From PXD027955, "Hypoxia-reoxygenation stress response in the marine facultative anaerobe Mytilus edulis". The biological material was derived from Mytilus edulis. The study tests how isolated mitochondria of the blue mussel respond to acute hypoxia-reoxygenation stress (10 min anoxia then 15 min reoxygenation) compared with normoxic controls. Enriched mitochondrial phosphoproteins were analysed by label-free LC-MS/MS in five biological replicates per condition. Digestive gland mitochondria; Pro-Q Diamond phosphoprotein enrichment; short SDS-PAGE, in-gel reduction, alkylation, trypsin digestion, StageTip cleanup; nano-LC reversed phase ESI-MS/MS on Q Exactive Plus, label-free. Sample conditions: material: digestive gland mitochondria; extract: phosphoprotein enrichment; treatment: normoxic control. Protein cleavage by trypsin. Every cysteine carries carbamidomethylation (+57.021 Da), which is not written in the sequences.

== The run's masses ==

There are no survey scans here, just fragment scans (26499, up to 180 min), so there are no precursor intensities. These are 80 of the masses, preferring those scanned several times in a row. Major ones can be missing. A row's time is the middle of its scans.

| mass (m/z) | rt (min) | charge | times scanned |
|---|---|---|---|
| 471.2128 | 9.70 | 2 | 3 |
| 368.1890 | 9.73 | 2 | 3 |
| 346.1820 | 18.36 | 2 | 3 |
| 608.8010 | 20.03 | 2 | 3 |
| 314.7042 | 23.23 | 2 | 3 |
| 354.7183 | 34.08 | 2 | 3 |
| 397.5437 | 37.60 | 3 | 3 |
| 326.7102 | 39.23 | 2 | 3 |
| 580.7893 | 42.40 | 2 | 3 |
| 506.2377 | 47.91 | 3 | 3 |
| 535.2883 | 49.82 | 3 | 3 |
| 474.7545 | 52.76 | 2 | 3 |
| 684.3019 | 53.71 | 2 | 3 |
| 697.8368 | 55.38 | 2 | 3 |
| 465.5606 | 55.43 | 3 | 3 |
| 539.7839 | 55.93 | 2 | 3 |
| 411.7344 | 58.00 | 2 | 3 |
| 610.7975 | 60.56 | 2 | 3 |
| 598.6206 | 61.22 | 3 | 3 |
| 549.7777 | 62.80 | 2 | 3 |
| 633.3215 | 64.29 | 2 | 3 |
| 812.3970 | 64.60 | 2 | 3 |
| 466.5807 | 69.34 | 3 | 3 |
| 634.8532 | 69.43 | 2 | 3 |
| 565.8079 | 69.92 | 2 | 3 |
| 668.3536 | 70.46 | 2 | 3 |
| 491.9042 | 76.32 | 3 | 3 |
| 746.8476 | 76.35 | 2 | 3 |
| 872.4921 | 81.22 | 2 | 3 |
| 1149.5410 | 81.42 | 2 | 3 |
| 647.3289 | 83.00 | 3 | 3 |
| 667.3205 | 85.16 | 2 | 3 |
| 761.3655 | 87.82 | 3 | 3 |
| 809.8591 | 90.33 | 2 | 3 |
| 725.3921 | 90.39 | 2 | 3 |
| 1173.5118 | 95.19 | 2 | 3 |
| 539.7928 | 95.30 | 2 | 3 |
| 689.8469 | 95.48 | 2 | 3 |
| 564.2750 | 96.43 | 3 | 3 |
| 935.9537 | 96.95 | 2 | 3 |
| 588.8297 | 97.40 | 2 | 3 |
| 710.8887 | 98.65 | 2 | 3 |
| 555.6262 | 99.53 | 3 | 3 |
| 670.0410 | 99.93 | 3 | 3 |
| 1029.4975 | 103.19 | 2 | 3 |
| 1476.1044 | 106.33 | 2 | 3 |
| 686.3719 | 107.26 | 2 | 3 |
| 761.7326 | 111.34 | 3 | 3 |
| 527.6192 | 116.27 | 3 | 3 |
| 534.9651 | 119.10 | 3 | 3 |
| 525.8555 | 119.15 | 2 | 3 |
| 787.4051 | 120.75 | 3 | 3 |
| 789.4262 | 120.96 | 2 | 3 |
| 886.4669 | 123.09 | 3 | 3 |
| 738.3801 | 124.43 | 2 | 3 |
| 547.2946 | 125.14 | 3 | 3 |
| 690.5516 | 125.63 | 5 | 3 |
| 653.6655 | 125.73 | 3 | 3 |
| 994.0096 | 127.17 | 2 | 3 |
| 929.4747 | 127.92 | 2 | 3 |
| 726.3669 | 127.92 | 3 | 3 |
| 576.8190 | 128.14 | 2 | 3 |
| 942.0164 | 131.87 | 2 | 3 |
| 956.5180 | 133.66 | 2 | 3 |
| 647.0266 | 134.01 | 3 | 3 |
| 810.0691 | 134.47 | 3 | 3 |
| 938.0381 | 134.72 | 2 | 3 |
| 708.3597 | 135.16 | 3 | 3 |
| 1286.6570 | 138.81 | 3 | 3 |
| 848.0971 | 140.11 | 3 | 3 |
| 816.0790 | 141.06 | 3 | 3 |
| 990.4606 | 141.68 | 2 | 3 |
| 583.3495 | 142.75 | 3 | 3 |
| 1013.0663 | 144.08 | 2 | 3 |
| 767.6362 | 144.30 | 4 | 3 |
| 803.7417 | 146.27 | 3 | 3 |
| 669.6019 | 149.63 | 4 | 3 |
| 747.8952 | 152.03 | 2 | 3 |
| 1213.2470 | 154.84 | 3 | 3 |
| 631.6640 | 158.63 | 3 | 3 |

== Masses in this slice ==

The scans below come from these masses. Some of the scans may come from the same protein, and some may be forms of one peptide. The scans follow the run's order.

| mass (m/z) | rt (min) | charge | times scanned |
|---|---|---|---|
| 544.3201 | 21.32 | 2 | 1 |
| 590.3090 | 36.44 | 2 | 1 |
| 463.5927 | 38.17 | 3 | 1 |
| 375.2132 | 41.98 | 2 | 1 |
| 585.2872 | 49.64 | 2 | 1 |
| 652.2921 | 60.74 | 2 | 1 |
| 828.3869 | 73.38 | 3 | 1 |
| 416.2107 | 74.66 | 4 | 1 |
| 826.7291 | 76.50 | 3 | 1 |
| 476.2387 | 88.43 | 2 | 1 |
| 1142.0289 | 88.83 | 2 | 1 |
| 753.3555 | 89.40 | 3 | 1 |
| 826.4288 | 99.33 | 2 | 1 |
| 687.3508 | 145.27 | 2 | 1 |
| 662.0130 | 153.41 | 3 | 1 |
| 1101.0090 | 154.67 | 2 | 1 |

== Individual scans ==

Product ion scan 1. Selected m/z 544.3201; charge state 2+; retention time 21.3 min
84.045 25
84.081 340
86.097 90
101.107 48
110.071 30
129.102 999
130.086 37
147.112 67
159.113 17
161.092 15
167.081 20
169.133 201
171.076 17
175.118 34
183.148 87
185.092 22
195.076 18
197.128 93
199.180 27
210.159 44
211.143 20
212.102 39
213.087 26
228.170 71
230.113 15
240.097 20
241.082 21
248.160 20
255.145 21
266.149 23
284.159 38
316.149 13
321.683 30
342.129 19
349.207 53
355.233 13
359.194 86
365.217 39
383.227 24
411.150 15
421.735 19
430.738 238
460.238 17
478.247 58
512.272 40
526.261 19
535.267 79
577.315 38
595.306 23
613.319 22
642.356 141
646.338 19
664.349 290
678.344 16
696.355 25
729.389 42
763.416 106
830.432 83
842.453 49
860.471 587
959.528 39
Peak annotations:
129.10 → y1-18
860.47 → y8
84.08 → imm K-17
664.35 → y6
430.74 → y8^2
763.42 → y7
228.17 → b2
147.11 → y1
478.25 → y4
349.21 → y3
842.45 → y8-18
101.11 → a1
210.16 → b2-18
512.27 → int. PVSVE
577.32 → y5
284.16 → int. PVS
130.09 → y1-17
84.05 → imm E-18
383.23 → int. VPVS
266.15 → int. PVS-18
613.32 → int. PVSVET
211.14 → b2-17
248.16 → y2
646.34 → y6-18
421.74 → y8-18^2
460.24 → y4-18
316.15 → int. SVE
Proposed sequence: KVPVSVETTK
Confidence: very strong

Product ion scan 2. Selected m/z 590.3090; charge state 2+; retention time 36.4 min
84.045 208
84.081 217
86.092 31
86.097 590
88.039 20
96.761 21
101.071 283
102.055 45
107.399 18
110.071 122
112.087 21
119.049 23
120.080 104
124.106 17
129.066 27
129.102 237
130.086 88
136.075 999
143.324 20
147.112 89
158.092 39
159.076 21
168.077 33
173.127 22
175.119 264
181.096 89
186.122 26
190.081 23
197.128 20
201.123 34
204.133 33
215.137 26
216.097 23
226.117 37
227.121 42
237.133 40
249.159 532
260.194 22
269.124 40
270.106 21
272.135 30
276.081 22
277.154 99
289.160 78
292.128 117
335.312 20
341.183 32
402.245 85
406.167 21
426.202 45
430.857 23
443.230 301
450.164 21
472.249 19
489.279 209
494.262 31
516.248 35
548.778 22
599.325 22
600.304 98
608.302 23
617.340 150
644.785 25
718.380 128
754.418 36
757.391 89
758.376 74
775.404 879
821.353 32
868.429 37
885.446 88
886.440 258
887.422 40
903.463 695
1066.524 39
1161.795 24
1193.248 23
Peak annotations:
136.08 → imm Y
775.40 → y7
903.46 → y8
86.10 → imm L/I
249.16 → a2
443.23 → y8-18^2
101.07 → imm Q
175.12 → y1
886.44 → y8-17
489.28 → y4
84.05 → imm Q-17
617.34 → y5
718.38 → y6
292.13 → int. YQ
277.15 → b2
600.30 → y5-17
757.39 → y7-18
885.45 → y8-18
402.25 → y3
289.16 → y2
758.38 → y7-17
1066.52 → y9
158.09 → y1-17
201.12 → int. SL
272.14 → y2-17
216.10 → int. QS
599.33 → y5-18
173.13 → int. SL-28
112.09 → imm R-17
159.08 → int. GT
472.25 → y4-17
Proposed sequence: LYQGTQSLNR
Confidence: very strong

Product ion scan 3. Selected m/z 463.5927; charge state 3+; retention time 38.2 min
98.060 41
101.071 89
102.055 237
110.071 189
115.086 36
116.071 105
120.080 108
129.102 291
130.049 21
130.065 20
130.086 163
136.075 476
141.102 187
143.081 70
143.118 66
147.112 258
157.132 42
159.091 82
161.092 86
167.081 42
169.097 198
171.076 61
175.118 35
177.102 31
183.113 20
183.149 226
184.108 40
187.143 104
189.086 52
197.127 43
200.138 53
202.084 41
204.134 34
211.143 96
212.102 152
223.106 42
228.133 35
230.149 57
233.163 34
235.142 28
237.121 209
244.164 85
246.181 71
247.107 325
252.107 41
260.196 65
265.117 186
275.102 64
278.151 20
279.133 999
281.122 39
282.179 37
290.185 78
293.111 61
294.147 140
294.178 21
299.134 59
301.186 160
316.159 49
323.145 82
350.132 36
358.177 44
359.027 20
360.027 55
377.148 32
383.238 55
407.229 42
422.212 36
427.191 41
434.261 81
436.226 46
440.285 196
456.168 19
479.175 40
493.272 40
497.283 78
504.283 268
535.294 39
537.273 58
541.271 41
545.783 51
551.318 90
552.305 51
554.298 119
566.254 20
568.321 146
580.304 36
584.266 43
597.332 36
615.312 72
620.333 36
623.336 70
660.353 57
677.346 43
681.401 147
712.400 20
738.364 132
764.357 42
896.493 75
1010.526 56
Peak annotations:
129.10 → y1-18
147.11 → y1
169.10 → b2
110.07 → imm H
141.10 → a2
130.09 → y1-17
681.40 → y6
568.32 → y5
554.30 → y10^2
101.07 → imm Q
323.15 → int. ANH
497.28 → y4
896.49 → y8
246.18 → y2
299.13 → int. PNS
1010.53 → y9
383.24 → y3
545.78 → y10-17^2
436.23 → int. LANH
427.19 → int. PNSQ
493.27 → b5
281.12 → int. PNS-18
282.18 → b3
580.30 → b6
422.21 → int. ANHV
Proposed sequence: APLPNSQLANHVK
Confidence: very strong

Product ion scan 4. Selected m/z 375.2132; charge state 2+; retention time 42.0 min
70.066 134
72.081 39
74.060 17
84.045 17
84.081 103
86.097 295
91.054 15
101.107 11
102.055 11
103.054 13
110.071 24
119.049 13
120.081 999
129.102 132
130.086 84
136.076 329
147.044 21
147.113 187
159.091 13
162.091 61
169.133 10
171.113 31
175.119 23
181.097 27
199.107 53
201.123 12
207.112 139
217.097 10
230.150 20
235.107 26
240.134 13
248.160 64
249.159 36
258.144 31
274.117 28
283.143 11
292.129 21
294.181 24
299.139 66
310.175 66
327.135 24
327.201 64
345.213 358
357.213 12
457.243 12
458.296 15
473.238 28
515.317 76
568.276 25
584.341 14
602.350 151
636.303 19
Peak annotations:
120.08 → imm F
345.21 → y3
86.10 → imm L/I
147.11 → y1
602.35 → y6
207.11 → a2
70.07 → imm P
129.10 → y1-18
84.08 → imm K-17
130.09 → y1-17
515.32 → y5
327.20 → y3-18
248.16 → y2
199.11 → int. PT
249.16 → y5-18^2
258.14 → int. SGL
171.11 → int. GL
274.12 → b3-18
181.10 → int. PT-18
235.11 → b2
292.13 → b3
230.15 → y2-18
74.06 → imm T
458.30 → y4
584.34 → y6-18
240.13 → int. SGL-18
101.11 → imm K
217.10 → b2-18
Proposed sequence: FSGLPTK
Confidence: very strong

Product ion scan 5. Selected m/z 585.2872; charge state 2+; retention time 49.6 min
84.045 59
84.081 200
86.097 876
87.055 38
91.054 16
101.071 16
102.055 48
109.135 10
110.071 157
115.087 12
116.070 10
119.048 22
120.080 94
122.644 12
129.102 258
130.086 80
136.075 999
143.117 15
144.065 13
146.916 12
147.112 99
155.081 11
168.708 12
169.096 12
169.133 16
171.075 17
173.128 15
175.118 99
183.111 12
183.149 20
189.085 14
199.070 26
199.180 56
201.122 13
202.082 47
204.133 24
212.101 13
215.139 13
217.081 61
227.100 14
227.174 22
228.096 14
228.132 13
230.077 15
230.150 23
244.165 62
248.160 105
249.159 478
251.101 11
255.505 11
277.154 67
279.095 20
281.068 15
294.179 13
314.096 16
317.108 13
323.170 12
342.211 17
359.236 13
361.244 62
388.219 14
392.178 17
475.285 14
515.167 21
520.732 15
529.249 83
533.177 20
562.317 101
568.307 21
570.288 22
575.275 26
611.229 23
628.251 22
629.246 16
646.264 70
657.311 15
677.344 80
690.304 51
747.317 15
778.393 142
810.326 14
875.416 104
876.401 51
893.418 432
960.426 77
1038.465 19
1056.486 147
Peak annotations:
136.08 → imm Y
86.10 → imm L/I
249.16 → a2
893.42 → y8
129.10 → y1-18
84.08 → imm K-17
1056.49 → y9
778.39 → y7
248.16 → y2
562.32 → y5
147.11 → y1
677.34 → y6
130.09 → y1-17
277.15 → b2
361.24 → y3
217.08 → int. DT
202.08 → int. SN
87.06 → imm N
199.07 → int. DT-18
230.15 → y2-18
279.10 → int. YD
1038.47 → y9-18
392.18 → b3
475.29 → y4
189.09 → int. DT-28
215.14 → int. LT
228.13 → int. NL
317.11 → int. DSN
251.10 → int. YD-28
Proposed sequence: LYDTDSNLTK
Confidence: very strong

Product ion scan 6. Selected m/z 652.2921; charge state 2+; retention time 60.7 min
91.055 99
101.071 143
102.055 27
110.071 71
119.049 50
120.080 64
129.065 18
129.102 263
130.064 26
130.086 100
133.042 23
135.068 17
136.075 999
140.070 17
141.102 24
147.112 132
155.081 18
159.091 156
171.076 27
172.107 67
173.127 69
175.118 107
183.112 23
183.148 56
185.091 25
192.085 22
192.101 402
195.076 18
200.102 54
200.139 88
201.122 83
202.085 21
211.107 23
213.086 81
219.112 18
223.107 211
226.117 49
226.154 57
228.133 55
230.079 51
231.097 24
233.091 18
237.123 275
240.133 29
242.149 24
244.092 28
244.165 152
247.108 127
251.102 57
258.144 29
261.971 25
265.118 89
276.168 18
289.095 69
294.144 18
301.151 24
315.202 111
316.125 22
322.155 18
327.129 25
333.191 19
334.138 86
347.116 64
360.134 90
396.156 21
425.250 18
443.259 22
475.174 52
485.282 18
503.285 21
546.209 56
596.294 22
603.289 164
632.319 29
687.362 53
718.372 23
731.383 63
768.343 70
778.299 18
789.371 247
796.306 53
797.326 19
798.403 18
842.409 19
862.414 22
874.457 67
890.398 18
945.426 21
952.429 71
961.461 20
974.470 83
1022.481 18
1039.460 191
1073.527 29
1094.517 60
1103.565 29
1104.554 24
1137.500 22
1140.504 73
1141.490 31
Peak annotations:
136.08 → imm Y
237.12 → a2
129.10 → y1-18
789.37 → y6
223.11 → int. SY-28
1039.46 → y8
603.29 → y5
159.09 → imm W
244.17 → y2
101.07 → imm Q
147.11 → y1
247.11 → b2-18
315.20 → y3
130.09 → y1-17
360.13 → int. CQA
265.12 → b2
334.14 → b3-18
1140.50 → y9
952.43 → y7
289.10 → int. CQ
172.11 → int. QA-28
347.12 → int. WC
251.10 → int. SY
226.15 → y2-18
546.21 → int. WCQA
200.10 → int. QA
475.17 → int. WCQ
133.04 → imm C(cam)
443.26 → y4
425.25 → y4-18
233.09 → int. SY-18
Proposed sequence: YTSYWCQAPK
Confidence: very strong

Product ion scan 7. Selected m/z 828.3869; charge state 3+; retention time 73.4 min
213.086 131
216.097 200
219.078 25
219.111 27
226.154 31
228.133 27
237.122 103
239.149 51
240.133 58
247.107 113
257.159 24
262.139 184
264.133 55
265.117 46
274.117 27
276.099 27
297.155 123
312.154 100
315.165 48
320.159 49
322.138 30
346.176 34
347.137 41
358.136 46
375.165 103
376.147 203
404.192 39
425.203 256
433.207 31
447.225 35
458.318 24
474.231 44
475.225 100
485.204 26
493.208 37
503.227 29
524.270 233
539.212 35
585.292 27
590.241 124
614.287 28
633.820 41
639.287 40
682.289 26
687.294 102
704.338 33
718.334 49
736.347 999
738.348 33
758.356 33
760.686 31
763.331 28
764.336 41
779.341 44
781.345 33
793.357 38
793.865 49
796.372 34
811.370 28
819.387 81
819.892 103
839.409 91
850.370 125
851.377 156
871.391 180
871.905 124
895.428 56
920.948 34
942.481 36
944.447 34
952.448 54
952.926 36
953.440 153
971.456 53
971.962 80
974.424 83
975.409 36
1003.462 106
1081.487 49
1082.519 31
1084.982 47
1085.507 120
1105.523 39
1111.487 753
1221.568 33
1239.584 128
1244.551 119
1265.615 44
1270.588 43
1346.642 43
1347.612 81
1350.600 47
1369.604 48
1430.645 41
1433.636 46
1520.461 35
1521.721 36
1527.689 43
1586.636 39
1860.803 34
Peak annotations:
736.35 → y6
1111.49 → y9
425.20 → y3
524.27 → y4
376.15 → int. PYD
216.10 → int. SQ
262.14 → y2
871.39 → y15^2
851.38 → y7
213.09 → int. DP
1239.58 → y10
590.24 → int. PDVYD
297.16 → b3-18
1244.55 → b11
247.11 → int. YT-18
1003.46 → y17^2
375.17 → int. GVAM(ox)
237.12 → int. YT-28
687.29 → int. PYDPDV
312.15 → int. PDV
839.41 → y15-64^2
971.96 → b17-18^2+i
952.45 → b9-17
971.46 → b17-18^2
320.16 → y5^2
793.87 → y13^2+i
718.33 → y6-18
315.17 → b3
1350.60 → y11-17
1084.98 → y18^2
265.12 → int. YT
347.14 → int. AM(ox)Q
639.29 → y5
404.19 → int. M(ox)QK
793.36 → y13^2
952.93 → y16^2
1521.72 → y13-64
781.35 → b7-18
1221.57 → y10-18
226.15 → int. KP
322.14 → int. TYG
228.13 → int. GVA
276.10 → int. M(ox)Q
485.20 → int. YTYG
219.08 → int. AM(ox)
257.16 → int. QK
Proposed sequence: VSQYTYGVAM(ox)QKPYDPDVYDK
Confidence: very strong

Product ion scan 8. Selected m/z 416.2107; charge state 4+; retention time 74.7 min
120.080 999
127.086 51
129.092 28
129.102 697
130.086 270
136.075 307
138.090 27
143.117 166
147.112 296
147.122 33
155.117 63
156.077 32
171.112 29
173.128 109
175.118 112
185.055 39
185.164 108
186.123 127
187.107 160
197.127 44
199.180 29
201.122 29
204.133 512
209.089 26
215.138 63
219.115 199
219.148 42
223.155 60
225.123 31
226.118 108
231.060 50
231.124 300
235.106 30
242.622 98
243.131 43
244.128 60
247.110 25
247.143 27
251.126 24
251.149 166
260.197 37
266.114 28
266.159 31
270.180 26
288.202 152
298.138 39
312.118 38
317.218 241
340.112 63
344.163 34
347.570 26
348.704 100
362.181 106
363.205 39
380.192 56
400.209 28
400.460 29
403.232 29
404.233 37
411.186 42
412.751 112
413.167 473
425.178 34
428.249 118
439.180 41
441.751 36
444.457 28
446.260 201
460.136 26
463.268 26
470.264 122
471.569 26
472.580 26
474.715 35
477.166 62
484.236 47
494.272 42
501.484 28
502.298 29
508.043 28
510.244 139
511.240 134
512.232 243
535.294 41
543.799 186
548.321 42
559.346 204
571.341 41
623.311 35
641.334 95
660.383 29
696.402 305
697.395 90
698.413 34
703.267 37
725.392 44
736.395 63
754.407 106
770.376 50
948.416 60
Peak annotations:
120.08 → imm F
129.10 → y1-18
204.13 → y2
413.17 → b4-64
696.40 → y6
147.11 → y1
130.09 → y1-17
512.23 → b5-64
317.22 → y3
559.35 → y5
446.26 → y4
219.12 → a2
543.80 → y9^2
251.15 → int. HI
143.12 → int. IG-28
187.11 → y2-17
186.12 → y2-18
470.26 → y8^2
428.25 → y4-18
412.75 → y7^2
362.18 → int. HIE-18
348.70 → y6^2
215.14 → int. IE-28
477.17 → b4
948.42 → b8-18
244.13 → int. DK
223.16 → int. HI-28
380.19 → int. HIE
231.06 → int. DD
243.13 → int. IE
219.15 → int. VF-28
494.27 → int. DKHI
298.14 → b3-64
404.23 → y7-17^2
474.72 → b8-18^2
266.16 → int. KH
225.12 → int. IE-18
171.11 → int. IG
400.46 → precursor-64^4+i
400.21 → precursor-64^4
247.14 → int. VF
472.58 → y12^3
247.11 → b2
Proposed sequence: M(ox)VDDVFDKHIEIGK
Confidence: very strong

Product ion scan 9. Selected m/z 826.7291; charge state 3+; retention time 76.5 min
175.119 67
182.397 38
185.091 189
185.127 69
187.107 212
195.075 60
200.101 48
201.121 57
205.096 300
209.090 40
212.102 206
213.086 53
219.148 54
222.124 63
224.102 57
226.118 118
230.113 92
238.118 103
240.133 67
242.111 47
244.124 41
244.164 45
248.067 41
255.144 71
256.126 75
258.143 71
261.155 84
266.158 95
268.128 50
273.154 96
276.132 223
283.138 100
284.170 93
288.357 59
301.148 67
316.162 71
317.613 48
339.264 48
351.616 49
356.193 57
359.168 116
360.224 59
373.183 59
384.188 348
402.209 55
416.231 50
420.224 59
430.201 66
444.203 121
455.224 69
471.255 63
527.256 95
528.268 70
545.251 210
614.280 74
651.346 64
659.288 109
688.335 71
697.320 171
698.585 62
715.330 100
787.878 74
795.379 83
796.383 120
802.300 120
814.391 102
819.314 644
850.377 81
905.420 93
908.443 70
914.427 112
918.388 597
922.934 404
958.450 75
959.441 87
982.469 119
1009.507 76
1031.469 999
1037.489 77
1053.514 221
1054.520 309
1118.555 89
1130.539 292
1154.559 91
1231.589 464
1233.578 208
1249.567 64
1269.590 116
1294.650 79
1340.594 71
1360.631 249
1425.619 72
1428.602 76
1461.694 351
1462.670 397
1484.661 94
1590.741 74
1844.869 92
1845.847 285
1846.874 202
Peak annotations:
1031.47 → y8
819.31 → y6
918.39 → y7
1231.59 → y10
922.93 → y16^2
1461.69 → y12
384.19 → int. PSAQ
205.10 → int. FG
1130.54 → y9
1360.63 → y11
276.13 → int. FGA
187.11 → b2
545.25 → y4
212.10 → int. QT-18
185.09 → int. PS
444.20 → y3
802.30 → y6-17
914.43 → y16-17^2
659.29 → y5
238.12 → int. APS-18
283.14 → int. AQT-18
266.16 → y2-18
284.17 → y2
1844.87 → y16
230.11 → int. QT
1118.56 → b12
795.38 → y13^2
958.45 → y17^2
256.13 → int. APS
614.28 → int. PSAQTE
316.16 → b3-18
301.15 → int. AQT
373.18 → b4-18
201.12 → int. TV
200.10 → int. AQ
Proposed sequence: SVFGATAPSAQTETVLVCNTCHK
Confidence: very strong

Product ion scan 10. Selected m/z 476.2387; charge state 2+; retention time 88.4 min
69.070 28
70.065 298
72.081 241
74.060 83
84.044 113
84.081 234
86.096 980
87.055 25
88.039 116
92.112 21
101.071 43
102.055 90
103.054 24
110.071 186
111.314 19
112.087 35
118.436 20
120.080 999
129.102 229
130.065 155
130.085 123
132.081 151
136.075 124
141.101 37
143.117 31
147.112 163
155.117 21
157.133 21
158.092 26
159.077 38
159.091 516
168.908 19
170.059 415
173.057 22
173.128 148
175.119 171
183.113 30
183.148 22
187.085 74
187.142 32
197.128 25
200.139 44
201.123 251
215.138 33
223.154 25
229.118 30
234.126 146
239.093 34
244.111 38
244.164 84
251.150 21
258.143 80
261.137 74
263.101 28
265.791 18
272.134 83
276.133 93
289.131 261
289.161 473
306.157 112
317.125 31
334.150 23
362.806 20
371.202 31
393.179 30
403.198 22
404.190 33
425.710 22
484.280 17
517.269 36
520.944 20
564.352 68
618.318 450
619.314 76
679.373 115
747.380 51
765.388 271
Peak annotations:
120.08 → imm F
86.10 → imm L/I
159.09 → imm W
289.16 → y2
618.32 → y5
765.39 → y6
201.12 → int. LD-28
175.12 → y1
88.04 → imm D
306.16 → a2
272.13 → y2-17
74.06 → imm T
747.38 → y6-18
517.27 → y4
112.09 → imm R-17
215.14 → int. TL
404.19 → y3
187.14 → int. TL-28
229.12 → int. LD
158.09 → y1-17
87.06 → imm N
197.13 → int. TL-18
334.15 → b2
Proposed sequence: WFTLDNR
Confidence: very strong

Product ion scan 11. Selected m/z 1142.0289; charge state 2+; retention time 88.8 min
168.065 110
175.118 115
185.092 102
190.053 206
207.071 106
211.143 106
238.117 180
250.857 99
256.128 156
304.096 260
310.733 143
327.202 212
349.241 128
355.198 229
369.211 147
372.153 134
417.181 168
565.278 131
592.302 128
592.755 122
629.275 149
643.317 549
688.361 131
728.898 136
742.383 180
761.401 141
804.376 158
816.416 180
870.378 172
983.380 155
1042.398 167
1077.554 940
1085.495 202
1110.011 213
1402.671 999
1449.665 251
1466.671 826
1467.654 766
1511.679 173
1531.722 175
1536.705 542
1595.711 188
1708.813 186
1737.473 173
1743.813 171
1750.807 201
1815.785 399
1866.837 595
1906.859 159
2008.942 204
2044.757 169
Peak annotations:
1077.55 → y9
1866.84 → y17
643.32 → y5
1536.71 → y13
304.10 → b2
1449.67 → y12
190.05 → b1
1708.81 → y15
742.38 → y6
417.18 → b3
175.12 → y1
Proposed sequence: (ac)-M(ox)NIGTATSEENPTHVYFGTR
Confidence: strong

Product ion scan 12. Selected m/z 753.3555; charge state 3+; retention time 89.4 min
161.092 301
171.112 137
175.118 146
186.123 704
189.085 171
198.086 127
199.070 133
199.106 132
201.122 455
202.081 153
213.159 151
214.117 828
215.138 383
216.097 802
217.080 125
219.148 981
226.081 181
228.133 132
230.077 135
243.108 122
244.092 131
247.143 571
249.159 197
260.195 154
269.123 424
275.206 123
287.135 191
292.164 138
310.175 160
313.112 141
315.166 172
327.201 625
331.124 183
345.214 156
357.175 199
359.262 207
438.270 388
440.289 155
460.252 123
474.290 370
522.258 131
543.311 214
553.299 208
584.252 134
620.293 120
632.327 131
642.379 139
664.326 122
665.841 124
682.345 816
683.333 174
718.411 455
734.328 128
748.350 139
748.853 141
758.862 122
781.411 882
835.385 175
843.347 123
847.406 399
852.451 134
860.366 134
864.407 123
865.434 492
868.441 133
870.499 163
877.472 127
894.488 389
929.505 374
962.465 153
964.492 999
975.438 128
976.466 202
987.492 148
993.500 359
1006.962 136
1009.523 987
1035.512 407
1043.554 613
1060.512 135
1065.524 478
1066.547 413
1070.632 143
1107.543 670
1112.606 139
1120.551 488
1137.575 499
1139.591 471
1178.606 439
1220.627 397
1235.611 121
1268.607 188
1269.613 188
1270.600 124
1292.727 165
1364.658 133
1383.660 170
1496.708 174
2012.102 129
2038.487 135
Peak annotations: -
Proposed sequence: no reliable match

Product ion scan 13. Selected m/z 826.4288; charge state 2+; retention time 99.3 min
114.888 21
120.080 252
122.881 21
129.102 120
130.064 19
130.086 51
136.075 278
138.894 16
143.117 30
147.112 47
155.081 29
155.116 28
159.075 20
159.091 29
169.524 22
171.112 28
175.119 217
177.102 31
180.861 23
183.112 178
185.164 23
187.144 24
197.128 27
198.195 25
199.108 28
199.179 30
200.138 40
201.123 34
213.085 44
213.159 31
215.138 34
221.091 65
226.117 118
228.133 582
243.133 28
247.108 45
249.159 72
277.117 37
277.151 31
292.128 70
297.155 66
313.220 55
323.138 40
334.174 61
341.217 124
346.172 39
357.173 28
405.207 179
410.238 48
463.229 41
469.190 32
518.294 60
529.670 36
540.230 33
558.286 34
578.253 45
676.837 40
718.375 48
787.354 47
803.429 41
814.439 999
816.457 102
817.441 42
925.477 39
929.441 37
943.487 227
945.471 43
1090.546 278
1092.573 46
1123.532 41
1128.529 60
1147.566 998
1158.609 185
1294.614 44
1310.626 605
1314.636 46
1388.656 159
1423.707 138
Peak annotations:
814.44 → y7
1147.57 → y10
1310.63 → y11
228.13 → b3
1090.55 → y9
136.08 → imm Y
120.08 → imm F
943.49 → y8
175.12 → y1
405.21 → y3
1423.71 → y12
341.22 → b4
226.12 → int. PQ
249.16 → int. LY-28
297.16 → int. PQA
221.09 → int. YG
334.17 → int. LYG
518.29 → y4
313.22 → a4
410.24 → int. PQAI
200.14 → a3
925.48 → y8-18
277.12 → int. FE
215.14 → int. IT
277.15 → int. LY
213.16 → int. VL
143.12 → int. AV-28
171.11 → int. AV
197.13 → int. IT-18
187.14 → int. IT-28
185.16 → int. VL-28
Proposed sequence: GAVLYGFEPQAITER isolated at M+1
Confidence: very strong

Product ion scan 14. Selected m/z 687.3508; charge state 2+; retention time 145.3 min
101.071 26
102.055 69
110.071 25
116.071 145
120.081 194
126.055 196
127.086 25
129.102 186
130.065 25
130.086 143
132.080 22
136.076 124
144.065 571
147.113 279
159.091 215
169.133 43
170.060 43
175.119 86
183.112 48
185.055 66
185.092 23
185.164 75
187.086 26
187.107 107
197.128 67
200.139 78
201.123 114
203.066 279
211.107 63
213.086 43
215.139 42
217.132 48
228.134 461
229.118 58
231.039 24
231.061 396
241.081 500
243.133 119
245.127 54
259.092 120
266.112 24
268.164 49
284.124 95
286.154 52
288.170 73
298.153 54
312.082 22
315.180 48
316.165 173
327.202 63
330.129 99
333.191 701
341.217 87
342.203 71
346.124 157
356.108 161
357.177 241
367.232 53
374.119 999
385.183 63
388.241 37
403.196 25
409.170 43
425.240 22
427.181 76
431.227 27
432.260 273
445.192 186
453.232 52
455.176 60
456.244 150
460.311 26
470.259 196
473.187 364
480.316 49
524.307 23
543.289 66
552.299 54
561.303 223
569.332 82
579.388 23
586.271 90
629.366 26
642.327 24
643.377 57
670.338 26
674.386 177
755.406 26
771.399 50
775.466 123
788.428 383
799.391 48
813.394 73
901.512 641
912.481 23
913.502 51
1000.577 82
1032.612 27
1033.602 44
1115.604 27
Peak annotations:
374.12 → b3
333.19 → y2
901.51 → y7
144.07 → b1
241.08 → b2-18
228.13 → int. LN
231.06 → int. DD
788.43 → y6
473.19 → b4
203.07 → int. DD-28
147.11 → y1
432.26 → y3
357.18 → int. NLE
561.30 → y4
159.09 → imm W
470.26 → int. LNLE
445.19 → a4
129.10 → y1-18
674.39 → y5
316.17 → y2-17
356.11 → b3-18
346.12 → a3
456.24 → int. NLEV
116.07 → a1
130.09 → y1-17
259.09 → b2
243.13 → int. LE
201.12 → int. EV-28
330.13 → int. DDV
586.27 → b5
341.22 → int. LNL
1000.58 → y8
200.14 → int. LN-28
813.39 → b7
342.20 → int. LEV
102.06 → imm E
543.29 → y4-18
211.11 → int. EV-18
327.20 → int. VLN
455.18 → b4-18
229.12 → int. EV
286.15 → int. VW
771.40 → y6-17
315.18 → y2-18
215.14 → int. LE-28
1115.60 → y9
Proposed sequence: (ac)-TDDVLNLEVWK
Confidence: very strong
Looks chimeric with: YPVAVLVGGGIGVTPFASILK (3+), giving b4 431.23, y4 460.31, b6 643.38, y7 775.47, y10 1032.61

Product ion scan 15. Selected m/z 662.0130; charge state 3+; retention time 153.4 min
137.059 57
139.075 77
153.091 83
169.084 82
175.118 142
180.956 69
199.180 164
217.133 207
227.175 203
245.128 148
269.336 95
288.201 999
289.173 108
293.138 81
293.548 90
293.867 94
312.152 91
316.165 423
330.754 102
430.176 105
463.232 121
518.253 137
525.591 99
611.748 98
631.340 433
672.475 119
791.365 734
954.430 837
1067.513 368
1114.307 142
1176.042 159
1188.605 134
Peak annotations:
288.20 → y2
954.43 → y7
791.37 → y6
631.34 → y5
316.17 → int. PFA
1067.51 → y8
217.13 → int. PF-28
227.18 → b2
199.18 → a2
245.13 → int. PF
175.12 → y1
518.25 → y4
463.23 → int. PFAF
Proposed sequence: LIEPFAFVLYCLDDIR
Confidence: very strong

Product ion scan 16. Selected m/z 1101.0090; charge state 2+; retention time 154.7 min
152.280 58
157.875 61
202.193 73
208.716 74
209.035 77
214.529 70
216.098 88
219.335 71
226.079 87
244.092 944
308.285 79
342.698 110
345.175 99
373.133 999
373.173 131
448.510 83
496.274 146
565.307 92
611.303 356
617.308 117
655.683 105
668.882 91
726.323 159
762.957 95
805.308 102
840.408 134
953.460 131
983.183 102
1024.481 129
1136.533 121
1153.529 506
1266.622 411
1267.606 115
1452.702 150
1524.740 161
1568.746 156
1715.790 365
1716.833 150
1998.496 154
Peak annotations:
373.13 → b3
244.09 → b2
1153.53 → y10
1266.62 → y11
611.30 → y5
726.32 → y6
1452.70 → y12
496.27 → y4
953.46 → y8
1024.48 → y9
1136.53 → y10-17
216.10 → a2
226.08 → b2-18
Proposed sequence: NEEIFDWIEANLDDFTTK isolated at M+1
Confidence: strong

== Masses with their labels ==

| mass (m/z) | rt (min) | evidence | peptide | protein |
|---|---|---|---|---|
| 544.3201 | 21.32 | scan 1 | KVPVSVETTK | Heat shock 70 kDa protein 12A (A0A8S3QB39) |
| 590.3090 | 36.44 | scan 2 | LYQGTQSLNR | VTI1 (A0A8S3R2U7) |
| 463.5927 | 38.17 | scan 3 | APLPNSQLANHVK | MTX (A0A8S3RNG1) |
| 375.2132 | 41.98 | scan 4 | FSGLPTK | MTX (A0A8S3RNG1) |
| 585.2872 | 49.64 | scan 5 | LYDTDSNLTK | VTI1 (A0A8S3R2U7) |
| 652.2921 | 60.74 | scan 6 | YTSYWCQAPK | MACPF domain-containing protein (A0A8S3VGB3) |
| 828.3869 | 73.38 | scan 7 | VSQYTYGVAM(ox)QKPYDPDVYDK | Heat shock 70 kDa protein 12A (A0A8S3QB39) |
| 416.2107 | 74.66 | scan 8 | M(ox)VDDVFDKHIEIGK | Heat shock 70 kDa protein 12A (A0A8S3QB39) |
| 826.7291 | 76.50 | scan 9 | SVFGATAPSAQTETVLVCNTCHK | Protrudin (A0A8S3SFP8) |
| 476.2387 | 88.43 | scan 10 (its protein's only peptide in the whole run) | WFTLDNR | ADP-ribosylation factor GTPase-activating protein AGD12,Probable ADP-ribosylation factor GTPase-activating protein AGD13 (A0A8S3ST70) (rests on one peptide) |
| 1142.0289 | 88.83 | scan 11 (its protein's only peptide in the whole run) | (ac)-M(ox)NIGTATSEENPTHVYFGTR | ORM1-like protein 3,ORM1-like protein 2,ORM1-like protein,ORM1-like protein 1 (A0A8S3QCA2) (rests on one peptide) |
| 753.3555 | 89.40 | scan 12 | unlabelled | - |
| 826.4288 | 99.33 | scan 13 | GAVLYGFEPQAITER isolated at M+1 | Heat shock 70 kDa protein 12A (A0A8S3QB39) |
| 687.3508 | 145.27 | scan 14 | (ac)-TDDVLNLEVWK | MTX (A0A8S3RNG1) |
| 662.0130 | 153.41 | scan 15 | LIEPFAFVLYCLDDIR | Protrudin (A0A8S3SFP8) |
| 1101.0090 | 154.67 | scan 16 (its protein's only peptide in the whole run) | NEEIFDWIEANLDDFTTK isolated at M+1 | EIF4G (A0A8S3T185) (rests on one peptide) |

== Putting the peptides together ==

- Scans 1, 7, 8 and 13: 4 peptides of Heat shock 70 kDa protein 12A (MEDL_8424, A0A8S3QB39). These scans cover residues 292-301, 447-482 and 496-509 of its 599 residues.
- Scans 2 and 5: 2 peptides of VTI1 (MEDL_18005, A0A8S3R2U7). These scans cover residues 302-311 and 351-360 of its 403 residues.
- Scans 3, 4 and 14: 3 peptides of MTX (MEDL_23871, A0A8S3RNG1). These scans cover residues 2-12, 33-39 and 216-228 of its 286 residues.
- Scans 9 and 15: 2 peptides of Protrudin (MEDL_33191, A0A8S3SFP8). These scans cover residues 40-55 and 344-366 of its 378 residues.